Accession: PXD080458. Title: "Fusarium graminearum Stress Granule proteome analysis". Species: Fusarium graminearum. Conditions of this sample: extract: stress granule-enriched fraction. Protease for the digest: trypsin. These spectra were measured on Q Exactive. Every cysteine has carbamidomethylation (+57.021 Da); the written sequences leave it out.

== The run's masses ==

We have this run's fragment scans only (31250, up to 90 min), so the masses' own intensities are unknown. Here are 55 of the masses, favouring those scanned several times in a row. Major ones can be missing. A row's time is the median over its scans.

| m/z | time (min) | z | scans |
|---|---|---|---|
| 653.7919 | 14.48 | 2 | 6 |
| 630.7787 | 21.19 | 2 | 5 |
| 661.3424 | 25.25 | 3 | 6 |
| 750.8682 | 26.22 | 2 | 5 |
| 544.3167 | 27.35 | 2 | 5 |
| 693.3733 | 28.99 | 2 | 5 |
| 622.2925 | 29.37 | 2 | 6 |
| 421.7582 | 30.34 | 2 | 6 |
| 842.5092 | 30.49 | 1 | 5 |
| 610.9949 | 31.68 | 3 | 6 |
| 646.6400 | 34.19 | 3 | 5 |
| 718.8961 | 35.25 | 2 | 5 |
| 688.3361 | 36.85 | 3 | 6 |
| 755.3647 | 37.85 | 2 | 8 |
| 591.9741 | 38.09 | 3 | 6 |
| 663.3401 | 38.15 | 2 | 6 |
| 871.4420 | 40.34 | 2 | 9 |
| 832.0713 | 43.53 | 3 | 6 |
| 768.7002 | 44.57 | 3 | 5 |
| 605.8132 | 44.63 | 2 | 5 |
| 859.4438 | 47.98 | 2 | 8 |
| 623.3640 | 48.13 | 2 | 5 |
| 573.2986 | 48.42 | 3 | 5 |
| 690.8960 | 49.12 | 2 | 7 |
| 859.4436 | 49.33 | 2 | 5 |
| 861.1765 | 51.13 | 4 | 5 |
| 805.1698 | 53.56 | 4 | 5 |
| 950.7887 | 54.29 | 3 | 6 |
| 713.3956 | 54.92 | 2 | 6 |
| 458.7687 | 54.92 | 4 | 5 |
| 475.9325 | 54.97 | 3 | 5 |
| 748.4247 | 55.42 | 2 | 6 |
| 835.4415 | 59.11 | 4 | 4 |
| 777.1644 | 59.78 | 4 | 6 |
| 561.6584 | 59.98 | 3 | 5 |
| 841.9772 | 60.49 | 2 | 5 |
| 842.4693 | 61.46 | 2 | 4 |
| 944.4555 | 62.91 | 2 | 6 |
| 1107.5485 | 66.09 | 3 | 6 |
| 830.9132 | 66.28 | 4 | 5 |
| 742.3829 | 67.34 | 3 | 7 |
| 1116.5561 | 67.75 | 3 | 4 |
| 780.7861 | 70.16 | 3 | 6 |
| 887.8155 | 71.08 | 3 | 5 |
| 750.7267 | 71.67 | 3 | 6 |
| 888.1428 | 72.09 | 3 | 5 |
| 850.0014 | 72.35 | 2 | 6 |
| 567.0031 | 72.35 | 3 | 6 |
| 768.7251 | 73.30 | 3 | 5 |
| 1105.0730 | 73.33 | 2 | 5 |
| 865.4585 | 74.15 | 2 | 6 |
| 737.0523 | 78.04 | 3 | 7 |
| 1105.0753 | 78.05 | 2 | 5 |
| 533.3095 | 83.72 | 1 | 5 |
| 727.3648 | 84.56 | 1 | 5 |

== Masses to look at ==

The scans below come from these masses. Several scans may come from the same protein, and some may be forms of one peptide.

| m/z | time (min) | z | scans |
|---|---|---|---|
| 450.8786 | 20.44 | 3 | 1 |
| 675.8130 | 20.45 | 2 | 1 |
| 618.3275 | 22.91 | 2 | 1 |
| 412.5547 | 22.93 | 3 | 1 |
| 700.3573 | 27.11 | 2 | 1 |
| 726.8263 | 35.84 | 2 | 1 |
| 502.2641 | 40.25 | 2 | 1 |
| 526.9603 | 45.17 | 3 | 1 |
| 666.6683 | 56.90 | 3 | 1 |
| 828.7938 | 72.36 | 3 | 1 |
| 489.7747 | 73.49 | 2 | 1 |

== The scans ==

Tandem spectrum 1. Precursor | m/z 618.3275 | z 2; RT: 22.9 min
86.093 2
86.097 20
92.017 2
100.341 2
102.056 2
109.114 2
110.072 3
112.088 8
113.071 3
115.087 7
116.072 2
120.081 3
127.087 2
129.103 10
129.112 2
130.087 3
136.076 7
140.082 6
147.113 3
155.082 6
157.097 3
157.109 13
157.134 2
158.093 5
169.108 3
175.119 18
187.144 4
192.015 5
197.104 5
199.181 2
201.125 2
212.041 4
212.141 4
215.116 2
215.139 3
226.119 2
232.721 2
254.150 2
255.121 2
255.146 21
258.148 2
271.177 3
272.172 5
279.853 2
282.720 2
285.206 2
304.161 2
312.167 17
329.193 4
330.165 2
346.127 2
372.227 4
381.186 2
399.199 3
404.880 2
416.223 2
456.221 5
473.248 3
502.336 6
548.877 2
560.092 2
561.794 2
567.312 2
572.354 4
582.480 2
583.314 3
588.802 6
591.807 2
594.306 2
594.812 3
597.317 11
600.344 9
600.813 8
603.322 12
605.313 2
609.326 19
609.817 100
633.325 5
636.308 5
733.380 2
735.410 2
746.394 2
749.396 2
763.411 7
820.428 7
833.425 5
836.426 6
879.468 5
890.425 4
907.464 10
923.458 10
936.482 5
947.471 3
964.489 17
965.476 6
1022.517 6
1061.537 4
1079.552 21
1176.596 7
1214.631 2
Peptide matches:
1. RGVSSLYGSGPR (99%)
Protein: Large ribosomal subunit protein uL29m (FUG_LOCUS356142, A0A2H3FLD6, Gibberella zeae)
Fragment assignments: 86.10 -> imm(L/I), 112.09 -> imm(R-NH3), 127.09 -> int GP-CO, 129.10 -> int GV-CO, 129.11 -> a1, 136.08 -> imm(Y), 155.08 -> int GP, 157.10 -> int GV, 157.11 -> y1-H2O, 158.09 -> y1-NH3, 175.12 -> y1, 197.10 -> b2-NH3, 201.13 -> int SL, 255.15 -> y2-NH3, 272.17 -> y2, 285.21 -> a3, 312.17 -> y3-NH3, 329.19 -> y3, 399.20 -> y4-NH3, 416.22 -> y4, 456.22 -> y5-NH3, 473.25 -> y5, 572.35 -> a6, 583.31 -> b6-NH3, 600.34 -> b6, 609.33 -> precursor-H2O^2+, 609.82 -> precursor-NH3^2+, 636.31 -> y6, 735.41 -> a7, 746.39 -> b7-NH3, 749.40 -> y7, 763.41 -> b7, 820.43 -> b8, 836.43 -> y8, 879.47 -> a9, 890.43 -> b9-NH3, 907.46 -> b9, 923.46 -> y9, 947.47 -> b10-NH3, 964.49 -> b10, 1022.52 -> y10, 1061.54 -> b11, 1079.55 -> y11

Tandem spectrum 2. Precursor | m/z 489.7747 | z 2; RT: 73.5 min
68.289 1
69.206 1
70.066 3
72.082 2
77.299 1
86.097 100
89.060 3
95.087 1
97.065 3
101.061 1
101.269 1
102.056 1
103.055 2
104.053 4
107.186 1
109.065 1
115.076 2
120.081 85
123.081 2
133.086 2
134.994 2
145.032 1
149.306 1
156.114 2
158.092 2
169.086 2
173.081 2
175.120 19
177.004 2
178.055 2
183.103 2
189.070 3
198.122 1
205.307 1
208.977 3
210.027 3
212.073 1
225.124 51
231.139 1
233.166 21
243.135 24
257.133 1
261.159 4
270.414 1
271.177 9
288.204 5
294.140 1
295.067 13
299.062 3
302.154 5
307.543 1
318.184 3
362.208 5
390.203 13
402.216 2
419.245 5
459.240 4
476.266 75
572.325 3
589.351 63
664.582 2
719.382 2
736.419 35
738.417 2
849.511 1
Peptide matches:
1. [Acetyl]-SLFLGMIR (99%)
Protein: Mediator of RNA polymerase II transcription subunit 5 (MED5, A0A4E9DPZ8, Gibberella zeae)
Fragment assignments: 86.10 -> imm(L/I), 102.06 -> a1, 104.05 -> imm(M), 120.08 -> imm(F), 158.09 -> y1-NH3, 175.12 -> y1, 189.07 -> int GM, 225.12 -> b2-H2O, 233.17 -> int LF-CO, 243.14 -> b2, 261.16 -> int LF, 271.18 -> y2-NH3, 288.20 -> y2, 302.15 -> int LGM, 318.18 -> int FLG, 362.21 -> a3, 390.20 -> b3, 402.22 -> y3-NH3, 419.25 -> y3, 459.24 -> y4-NH3, 476.27 -> y4, 572.33 -> y5-NH3, 589.35 -> y5, 736.42 -> y6, 849.51 -> y7

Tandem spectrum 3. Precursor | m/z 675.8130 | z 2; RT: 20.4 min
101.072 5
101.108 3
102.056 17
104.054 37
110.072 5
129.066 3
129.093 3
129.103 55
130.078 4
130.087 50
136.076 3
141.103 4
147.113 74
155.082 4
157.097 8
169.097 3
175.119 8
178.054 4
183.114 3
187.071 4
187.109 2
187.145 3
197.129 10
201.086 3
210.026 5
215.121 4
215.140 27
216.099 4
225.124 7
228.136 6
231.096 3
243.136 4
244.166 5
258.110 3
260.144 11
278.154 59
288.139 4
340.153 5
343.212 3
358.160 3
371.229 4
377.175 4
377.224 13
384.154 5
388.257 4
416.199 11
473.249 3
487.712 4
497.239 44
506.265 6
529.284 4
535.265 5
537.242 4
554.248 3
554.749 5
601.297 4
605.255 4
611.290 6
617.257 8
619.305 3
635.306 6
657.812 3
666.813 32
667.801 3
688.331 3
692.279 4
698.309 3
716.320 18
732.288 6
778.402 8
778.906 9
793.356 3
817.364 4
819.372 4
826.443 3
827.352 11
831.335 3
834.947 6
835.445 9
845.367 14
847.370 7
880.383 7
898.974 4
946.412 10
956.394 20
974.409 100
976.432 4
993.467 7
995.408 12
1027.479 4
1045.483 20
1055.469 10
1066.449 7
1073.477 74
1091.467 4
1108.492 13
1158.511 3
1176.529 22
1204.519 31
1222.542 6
Peptide matches:
1. EIDSRDEEVMK (99%)
Protein: Large ribosomal subunit protein uL29m (FUG_LOCUS356142, A0A2H3FLD6, Gibberella zeae)
Fragment assignments: 101.11 -> imm(K), 102.06 -> a1, 104.05 -> imm(M), 129.10 -> y1-H2O, 130.09 -> y1-NH3, 147.11 -> y1, 215.14 -> a2, 225.12 -> b2-H2O, 243.14 -> b2, 260.14 -> y2-H2O, 278.15 -> y2, 340.15 -> b3-H2O, 358.16 -> b3, 377.22 -> y3, 487.71 -> b8^2+, 497.24 -> y8^2+, 506.27 -> y4, 537.24 -> b9^2+, 554.75 -> y9^2+, 601.30 -> b5, 611.29 -> y10^2+, 635.31 -> y5, 666.81 -> precursor-H2O^2+, 688.33 -> a6, 698.31 -> b6-H2O, 716.32 -> b6, 827.35 -> b7-H2O, 845.37 -> b7, 946.41 -> a8, 956.39 -> b8-H2O, 974.41 -> b8, 976.43 -> y8-NH3, 993.47 -> y8, 1045.48 -> a9, 1055.47 -> b9-H2O, 1073.48 -> b9, 1091.47 -> y9-NH3, 1108.49 -> y9, 1176.53 -> a10, 1204.52 -> b10

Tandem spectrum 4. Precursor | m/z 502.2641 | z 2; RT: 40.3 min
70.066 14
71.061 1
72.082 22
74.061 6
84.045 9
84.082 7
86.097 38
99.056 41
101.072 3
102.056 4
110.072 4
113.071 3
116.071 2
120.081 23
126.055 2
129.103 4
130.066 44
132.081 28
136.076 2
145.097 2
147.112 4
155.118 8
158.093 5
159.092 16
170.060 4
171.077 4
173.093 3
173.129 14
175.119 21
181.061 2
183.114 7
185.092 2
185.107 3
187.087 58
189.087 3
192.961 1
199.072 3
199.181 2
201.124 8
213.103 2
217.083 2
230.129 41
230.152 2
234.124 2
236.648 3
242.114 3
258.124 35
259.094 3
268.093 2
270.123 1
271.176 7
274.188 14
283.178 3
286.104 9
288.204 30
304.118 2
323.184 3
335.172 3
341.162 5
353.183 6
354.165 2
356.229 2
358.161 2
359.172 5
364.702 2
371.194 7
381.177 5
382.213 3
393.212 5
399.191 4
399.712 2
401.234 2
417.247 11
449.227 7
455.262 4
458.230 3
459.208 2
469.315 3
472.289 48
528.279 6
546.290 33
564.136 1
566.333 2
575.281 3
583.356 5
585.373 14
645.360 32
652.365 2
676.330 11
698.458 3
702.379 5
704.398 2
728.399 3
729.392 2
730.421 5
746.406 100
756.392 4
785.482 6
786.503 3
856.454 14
Peptide matches:
1. AWTVEELR (99%)
Protein: Large ribosomal subunit protein uL29m (FUG_LOCUS356142, A0A2H3FLD6, Gibberella zeae)
Fragment assignments: 72.08 -> imm(V), 74.06 -> imm(T), 84.05 -> imm(E-H2O), 86.10 -> imm(L/I), 102.06 -> imm(E), 158.09 -> y1-NH3, 159.09 -> imm(W), 173.13 -> int TV-CO, 175.12 -> y1, 183.11 -> int TV-H2O, 201.12 -> int TV, 230.13 -> a2, 258.12 -> b2, 259.09 -> int EE, 271.18 -> y2-NH3, 288.20 -> y2, 323.18 -> y5^2+, 341.16 -> b3-H2O, 358.16 -> int VEE, 359.17 -> b3, 364.70 -> y6-H2O^2+, 417.25 -> y3, 458.23 -> y7-NH3^2+, 459.21 -> int TVEE, 528.28 -> y4-H2O, 546.29 -> y4, 645.36 -> y5, 728.40 -> y6-H2O, 746.41 -> y6

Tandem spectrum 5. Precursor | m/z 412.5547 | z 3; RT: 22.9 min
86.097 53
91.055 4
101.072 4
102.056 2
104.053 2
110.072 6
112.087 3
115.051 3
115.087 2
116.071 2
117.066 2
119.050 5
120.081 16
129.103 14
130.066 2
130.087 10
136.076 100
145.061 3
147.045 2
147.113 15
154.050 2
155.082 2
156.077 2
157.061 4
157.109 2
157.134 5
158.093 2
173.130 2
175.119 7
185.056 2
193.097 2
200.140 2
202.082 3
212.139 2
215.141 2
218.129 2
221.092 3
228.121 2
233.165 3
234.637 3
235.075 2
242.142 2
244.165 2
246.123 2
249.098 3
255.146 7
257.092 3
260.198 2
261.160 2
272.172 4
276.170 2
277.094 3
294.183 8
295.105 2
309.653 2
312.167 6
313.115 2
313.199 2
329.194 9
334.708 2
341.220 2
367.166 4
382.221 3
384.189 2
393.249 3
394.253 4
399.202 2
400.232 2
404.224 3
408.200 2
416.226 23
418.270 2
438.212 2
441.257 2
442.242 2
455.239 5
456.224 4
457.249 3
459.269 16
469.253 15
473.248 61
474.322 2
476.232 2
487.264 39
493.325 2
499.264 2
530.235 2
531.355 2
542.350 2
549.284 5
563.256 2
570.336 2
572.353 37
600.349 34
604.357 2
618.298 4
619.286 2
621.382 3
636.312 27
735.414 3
Same neutral mass as scan 1, at another charge and at about the same time. The peaks in common include that scan's b6, y1, y2, y3, y4, y5 and y6.
Peptide matches:
1. RGVSSLYGSGPR (99%)
Protein: Large ribosomal subunit protein uL29m (FUG_LOCUS356142, A0A2H3FLD6, Gibberella zeae)
Fragment assignments: 86.10 -> imm(L/I), 112.09 -> imm(R-NH3), 117.07 -> int GS-CO, 136.08 -> imm(Y), 145.06 -> int GS, 155.08 -> int GP, 157.11 -> y1-H2O, 158.09 -> y1-NH3, 175.12 -> y1, 193.10 -> int YG-CO, 202.08 -> int GSG, 221.09 -> int YG, 228.12 -> y5-H2O^2+, 255.15 -> y2-NH3, 272.17 -> y2, 309.65 -> y6-H2O^2+, 312.17 -> y3-NH3, 313.20 -> b3, 329.19 -> y3, 382.22 -> b4-H2O, 399.20 -> y4-NH3, 400.23 -> b4, 416.23 -> y4, 455.24 -> y5-H2O, 456.22 -> y5-NH3, 459.27 -> a5, 469.25 -> b5-H2O, 473.25 -> y5, 487.26 -> b5, 572.35 -> a6, 600.35 -> b6, 618.30 -> y6-H2O, 619.29 -> y6-NH3, 636.31 -> y6

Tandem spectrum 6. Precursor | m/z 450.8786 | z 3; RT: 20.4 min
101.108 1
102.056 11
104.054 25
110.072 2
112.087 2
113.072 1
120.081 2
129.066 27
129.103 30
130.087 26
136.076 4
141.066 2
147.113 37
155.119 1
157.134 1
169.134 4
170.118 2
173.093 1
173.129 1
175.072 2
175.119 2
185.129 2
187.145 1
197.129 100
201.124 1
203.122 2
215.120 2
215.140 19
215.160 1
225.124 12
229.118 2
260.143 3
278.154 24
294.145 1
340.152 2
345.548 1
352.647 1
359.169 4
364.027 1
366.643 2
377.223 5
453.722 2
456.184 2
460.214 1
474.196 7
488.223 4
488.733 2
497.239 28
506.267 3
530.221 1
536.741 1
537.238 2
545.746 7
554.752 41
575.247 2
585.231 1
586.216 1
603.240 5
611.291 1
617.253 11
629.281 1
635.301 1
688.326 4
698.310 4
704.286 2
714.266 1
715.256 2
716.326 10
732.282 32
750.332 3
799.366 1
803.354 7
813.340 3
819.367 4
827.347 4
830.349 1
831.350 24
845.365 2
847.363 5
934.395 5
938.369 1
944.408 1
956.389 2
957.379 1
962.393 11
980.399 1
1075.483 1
The same neutral mass as scan 3, in a different charge state and at about the same time. Recurring here: scan 3's b9^2+, y1, y2, y3, y4, y8^2+, y9^2+ and y10^2+.
Peptide matches:
1. EIDSRDEEVMK (99%)
Protein: Large ribosomal subunit protein uL29m (FUG_LOCUS356142, A0A2H3FLD6, Gibberella zeae)
Fragment assignments: 101.11 -> imm(K), 102.06 -> a1, 104.05 -> imm(M), 112.09 -> imm(R-NH3), 129.10 -> y1-H2O, 130.09 -> y1-NH3, 147.11 -> y1, 201.12 -> int ID-CO, 215.14 -> a2, 225.12 -> b2-H2O, 229.12 -> int ID, 260.14 -> y2-H2O, 278.15 -> y2, 340.15 -> b3-H2O, 359.17 -> int DSR, 377.22 -> y3, 453.72 -> y7^2+, 474.20 -> int DSRD, 497.24 -> y8^2+, 506.27 -> y4, 530.22 -> int RDEE, 537.24 -> b9^2+, 545.75 -> y9-H2O^2+, 554.75 -> y9^2+, 611.29 -> y10^2+, 688.33 -> a6, 698.31 -> b6-H2O, 716.33 -> b6, 750.33 -> y6, 827.35 -> b7-H2O, 845.37 -> b7, 957.38 -> b8-NH3

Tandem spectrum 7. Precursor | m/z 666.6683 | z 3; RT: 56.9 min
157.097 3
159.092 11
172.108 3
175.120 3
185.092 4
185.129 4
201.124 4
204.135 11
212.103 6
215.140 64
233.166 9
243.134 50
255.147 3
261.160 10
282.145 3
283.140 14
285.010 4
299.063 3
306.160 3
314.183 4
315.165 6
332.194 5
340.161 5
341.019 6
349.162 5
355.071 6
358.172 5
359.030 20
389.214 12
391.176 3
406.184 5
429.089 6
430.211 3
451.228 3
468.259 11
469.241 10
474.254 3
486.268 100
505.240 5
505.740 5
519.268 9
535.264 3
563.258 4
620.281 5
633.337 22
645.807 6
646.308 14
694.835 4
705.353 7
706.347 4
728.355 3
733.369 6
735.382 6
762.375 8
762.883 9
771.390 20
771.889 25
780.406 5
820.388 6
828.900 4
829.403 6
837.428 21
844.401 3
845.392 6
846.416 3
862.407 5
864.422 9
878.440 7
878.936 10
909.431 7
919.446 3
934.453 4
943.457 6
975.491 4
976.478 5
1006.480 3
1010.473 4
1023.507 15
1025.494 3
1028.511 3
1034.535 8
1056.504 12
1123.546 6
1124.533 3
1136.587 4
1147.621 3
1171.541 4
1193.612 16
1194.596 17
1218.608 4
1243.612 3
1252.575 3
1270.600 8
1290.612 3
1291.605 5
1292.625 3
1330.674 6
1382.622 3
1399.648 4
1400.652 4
Peptide matches:
1. IEVDPNHGLWGFFPGQGK (99%)
Protein: Large ribosomal subunit protein uL29m (FUG_LOCUS356142, A0A2H3FLD6, Gibberella zeae)
Fragment assignments: 159.09 -> imm(W), 204.14 -> y2, 212.10 -> int PN, 215.14 -> a2, 243.13 -> b2, 283.14 -> int PGQ, 314.18 -> y3-H2O, 315.17 -> y3-NH3, 332.19 -> y3, 340.16 -> int PGQG, 349.16 -> int PNH, 389.21 -> y4, 391.18 -> int WGF, 406.18 -> int PNHG, 430.21 -> int FPGQ, 469.24 -> y5-NH3, 486.27 -> y5, 519.27 -> int PNHGL, 633.34 -> y6, 705.35 -> int PNHGLW, 771.39 -> y14^2+, 771.89 -> y14^2+ isotope, 780.41 -> y7, 828.90 -> y15^2+, 829.40 -> y15^2+ isotope, 837.43 -> y8, 844.40 -> b8-H2O, 862.41 -> b8, 878.44 -> y16^2+, 878.94 -> y16^2+ isotope, 975.49 -> b9, 1006.48 -> y9-NH3, 1023.51 -> y9, 1136.59 -> y10, 1193.61 -> y11, 1330.67 -> y12

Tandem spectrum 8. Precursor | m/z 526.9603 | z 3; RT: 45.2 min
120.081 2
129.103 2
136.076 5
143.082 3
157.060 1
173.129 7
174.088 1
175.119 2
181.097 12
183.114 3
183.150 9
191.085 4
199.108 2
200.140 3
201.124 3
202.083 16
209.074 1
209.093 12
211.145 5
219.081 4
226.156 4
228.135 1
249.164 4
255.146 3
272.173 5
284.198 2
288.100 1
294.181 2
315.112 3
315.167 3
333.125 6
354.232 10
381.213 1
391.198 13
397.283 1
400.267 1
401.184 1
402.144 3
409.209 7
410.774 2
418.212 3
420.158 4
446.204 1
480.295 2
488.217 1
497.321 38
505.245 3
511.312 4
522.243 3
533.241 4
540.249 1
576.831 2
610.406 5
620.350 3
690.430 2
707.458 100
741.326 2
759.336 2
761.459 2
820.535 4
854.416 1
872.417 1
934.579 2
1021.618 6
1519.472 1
Peptide matches:
1. EPLSMSNIPLPKPR (99%)
Protein: Large ribosomal subunit protein uL29m (FUG_LOCUS356142, A0A2H3FLD6, Gibberella zeae)
Fragment assignments: 173.13 -> int LS-CO, 174.09 -> int SN-CO, 175.12 -> y1, 183.11 -> int LS-H2O, 183.15 -> int PL-CO, 191.09 -> int SM-CO, 199.11 -> a2, 200.14 -> int NI-CO, 201.12 -> int LS, 202.08 -> int SN, 209.09 -> b2-H2O, 211.15 -> int PL, 219.08 -> int SM, 226.16 -> int PK, 228.14 -> int NI, 249.16 -> y4^2+, 255.15 -> y2-NH3, 272.17 -> y2, 315.11 -> int MSN-H2O, 315.17 -> int SNI, 333.13 -> int MSN, 354.23 -> y6^2+, 400.27 -> y3, 409.21 -> b4-H2O, 410.77 -> y7^2+, 420.16 -> int SMSN, 480.30 -> y4-NH3, 497.32 -> y4, 511.31 -> y9^2+, 540.25 -> b5-H2O, 576.83 -> y10^2+, 610.41 -> y5, 620.35 -> y11^2+, 690.43 -> y6-NH3, 707.46 -> y6, 741.33 -> b7-H2O, 759.34 -> b7, 820.54 -> y7, 854.42 -> b8-H2O, 872.42 -> b8, 934.58 -> y8, 1021.62 -> y9

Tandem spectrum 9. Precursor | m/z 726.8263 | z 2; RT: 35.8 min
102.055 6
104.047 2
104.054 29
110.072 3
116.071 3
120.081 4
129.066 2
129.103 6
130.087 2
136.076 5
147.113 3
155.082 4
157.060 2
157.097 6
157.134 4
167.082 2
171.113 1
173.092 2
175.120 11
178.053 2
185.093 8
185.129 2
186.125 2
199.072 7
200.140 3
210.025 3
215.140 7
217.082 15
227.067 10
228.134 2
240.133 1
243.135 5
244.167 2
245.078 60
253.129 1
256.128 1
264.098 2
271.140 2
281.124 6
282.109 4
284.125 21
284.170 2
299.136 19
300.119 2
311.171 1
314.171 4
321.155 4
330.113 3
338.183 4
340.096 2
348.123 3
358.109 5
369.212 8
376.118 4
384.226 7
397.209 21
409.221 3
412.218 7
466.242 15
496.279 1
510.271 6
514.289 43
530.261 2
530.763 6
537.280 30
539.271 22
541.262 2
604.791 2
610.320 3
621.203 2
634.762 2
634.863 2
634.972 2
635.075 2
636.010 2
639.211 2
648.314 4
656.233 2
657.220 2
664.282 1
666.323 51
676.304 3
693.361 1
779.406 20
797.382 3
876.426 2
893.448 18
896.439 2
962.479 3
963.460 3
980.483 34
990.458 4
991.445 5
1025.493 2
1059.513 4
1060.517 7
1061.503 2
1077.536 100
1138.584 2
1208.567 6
Peptide matches: no reliable match

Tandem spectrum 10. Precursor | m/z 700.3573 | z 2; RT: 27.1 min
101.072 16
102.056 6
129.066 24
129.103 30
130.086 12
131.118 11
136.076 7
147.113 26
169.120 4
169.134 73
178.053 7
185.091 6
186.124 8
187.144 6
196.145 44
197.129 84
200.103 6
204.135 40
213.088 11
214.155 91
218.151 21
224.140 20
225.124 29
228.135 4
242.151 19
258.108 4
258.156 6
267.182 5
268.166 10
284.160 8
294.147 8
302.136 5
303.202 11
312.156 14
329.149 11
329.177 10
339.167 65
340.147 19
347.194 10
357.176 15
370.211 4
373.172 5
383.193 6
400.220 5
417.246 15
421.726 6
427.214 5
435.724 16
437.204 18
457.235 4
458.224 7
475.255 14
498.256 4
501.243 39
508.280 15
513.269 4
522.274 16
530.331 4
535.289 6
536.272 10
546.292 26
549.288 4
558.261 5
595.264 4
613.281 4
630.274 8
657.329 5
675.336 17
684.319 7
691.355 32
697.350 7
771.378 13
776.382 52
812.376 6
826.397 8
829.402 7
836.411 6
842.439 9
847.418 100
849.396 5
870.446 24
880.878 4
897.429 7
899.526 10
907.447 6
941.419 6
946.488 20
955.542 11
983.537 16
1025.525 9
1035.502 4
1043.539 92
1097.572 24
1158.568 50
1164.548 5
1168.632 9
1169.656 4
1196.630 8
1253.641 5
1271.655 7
Peptide matches:
1. QIDPVATEAQEAK (99%)
Protein: Large ribosomal subunit protein uL29m (FUG_LOCUS356142, A0A2H3FLD6, Gibberella zeae)
Fragment assignments: 101.07 -> a1, 102.06 -> imm(E), 129.10 -> y1-H2O, 130.09 -> y1-NH3, 147.11 -> y1, 169.13 -> int PV-CO, 185.09 -> int DP-CO, 197.13 -> int PV, 200.10 -> int AQ, 213.09 -> int DP, 214.16 -> a2, 218.15 -> y2, 224.14 -> b2-H2O, 225.12 -> b2-NH3, 242.15 -> b2, 258.11 -> int QE, 268.17 -> int PVA, 302.14 -> int ATE, 312.16 -> int DPV, 329.15 -> int EAQ, 339.17 -> b3-H2O, 347.19 -> y3, 357.18 -> b3, 373.17 -> int ATEA, 383.19 -> int DPVA, 437.20 -> b4-NH3, 458.22 -> y4-NH3, 475.26 -> y4, 498.26 -> int PVATE, 513.27 -> y10-H2O^2+, 522.27 -> y10^2+, 535.29 -> b5-H2O, 536.27 -> b5-NH3, 546.29 -> y5, 657.33 -> y6-H2O, 675.34 -> y6, 691.36 -> precursor-H2O^2+, 776.38 -> y7, 829.40 -> y8-H2O, 836.41 -> b8-H2O, 847.42 -> y8, 907.45 -> b9-H2O, 946.49 -> y9, 1025.53 -> y10-H2O, 1043.54 -> y10, 1158.57 -> y11, 1164.55 -> b11-H2O, 1253.64 -> y12-H2O, 1271.66 -> y12
Further peaks fit a co-eluting peptide: TRQDGVNVINVGK [z=2] - 204.14 -> y2, 258.16 -> b2, 303.20 -> y3, 417.25 -> y4, 501.24 -> b4, 530.33 -> y5, 771.38 -> b7, 870.45 -> b8, 983.54 -> b9, 1097.57 -> b10

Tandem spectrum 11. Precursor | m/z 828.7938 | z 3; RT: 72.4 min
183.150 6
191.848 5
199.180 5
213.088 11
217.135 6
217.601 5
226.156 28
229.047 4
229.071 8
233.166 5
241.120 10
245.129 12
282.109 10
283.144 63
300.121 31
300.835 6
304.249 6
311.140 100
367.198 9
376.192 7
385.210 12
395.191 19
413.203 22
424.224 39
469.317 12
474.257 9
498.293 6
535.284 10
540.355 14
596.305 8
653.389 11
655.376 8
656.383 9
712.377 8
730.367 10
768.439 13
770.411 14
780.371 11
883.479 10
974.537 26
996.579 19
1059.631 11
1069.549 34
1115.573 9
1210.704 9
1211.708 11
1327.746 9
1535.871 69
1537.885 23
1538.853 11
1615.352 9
Peptide matches:
1. YFILPDSLPLDTLLIDDAPKPK (99%)
Protein: Small nuclear ribonucleoprotein Sm D1 (FUG_LOCUS431724, A0A4U9F9Z4, Gibberella zeae)
Fragment assignments: 213.09 -> int PD, 226.16 -> y2-H2O, 282.11 -> int PDS-H2O, 283.14 -> a2, 300.12 -> int PDS, 311.14 -> b2, 413.20 -> int LPDS, 424.22 -> b3, 469.32 -> y4, 540.36 -> y5, 653.39 -> int PLDTLL, 655.38 -> y6, 768.44 -> y14^2+, 770.41 -> y7, 883.48 -> y8, 974.54 -> y18^2+, 996.58 -> y9, 1210.70 -> y11, 1211.71 -> y11 isotope, 1535.87 -> y14

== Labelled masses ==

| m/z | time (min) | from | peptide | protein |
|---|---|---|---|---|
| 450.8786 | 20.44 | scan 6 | EIDSRDEEVMK | Large ribosomal subunit protein uL29m (A0A2H3FLD6) |
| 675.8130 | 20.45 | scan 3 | EIDSRDEEVMK | Large ribosomal subunit protein uL29m (A0A2H3FLD6) |
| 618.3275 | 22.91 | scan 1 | RGVSSLYGSGPR | Large ribosomal subunit protein uL29m (A0A2H3FLD6) |
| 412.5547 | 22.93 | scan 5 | RGVSSLYGSGPR | Large ribosomal subunit protein uL29m (A0A2H3FLD6) |
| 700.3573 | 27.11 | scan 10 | QIDPVATEAQEAK | Large ribosomal subunit protein uL29m (A0A2H3FLD6) |
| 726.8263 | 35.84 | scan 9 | no label | - |
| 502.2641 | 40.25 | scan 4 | AWTVEELR | Large ribosomal subunit protein uL29m (A0A2H3FLD6) |
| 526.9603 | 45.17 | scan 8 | EPLSMSNIPLPKPR | Large ribosomal subunit protein uL29m (A0A2H3FLD6) |
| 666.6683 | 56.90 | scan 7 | IEVDPNHGLWGFFPGQGK | Large ribosomal subunit protein uL29m (A0A2H3FLD6) |
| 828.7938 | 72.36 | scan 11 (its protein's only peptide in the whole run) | YFILPDSLPLDTLLIDDAPKPK | Small nuclear ribonucleoprotein Sm D1 (A0A4U9F9Z4) (rests on one peptide) |
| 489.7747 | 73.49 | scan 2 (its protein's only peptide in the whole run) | [Acetyl]-SLFLGMIR | MED5 (rests on one peptide) |

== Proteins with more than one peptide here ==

- Scans 1, 3, 4, 5, 6, 7, 8 and 10: 6 peptides of Large ribosomal subunit protein uL29m (FUG_LOCUS356142, A0A2H3FLD6, Gibberella zeae). These scans cover residues 50-75, 81-98, 112-119, 158-168 and 233-245 of its 252 residues.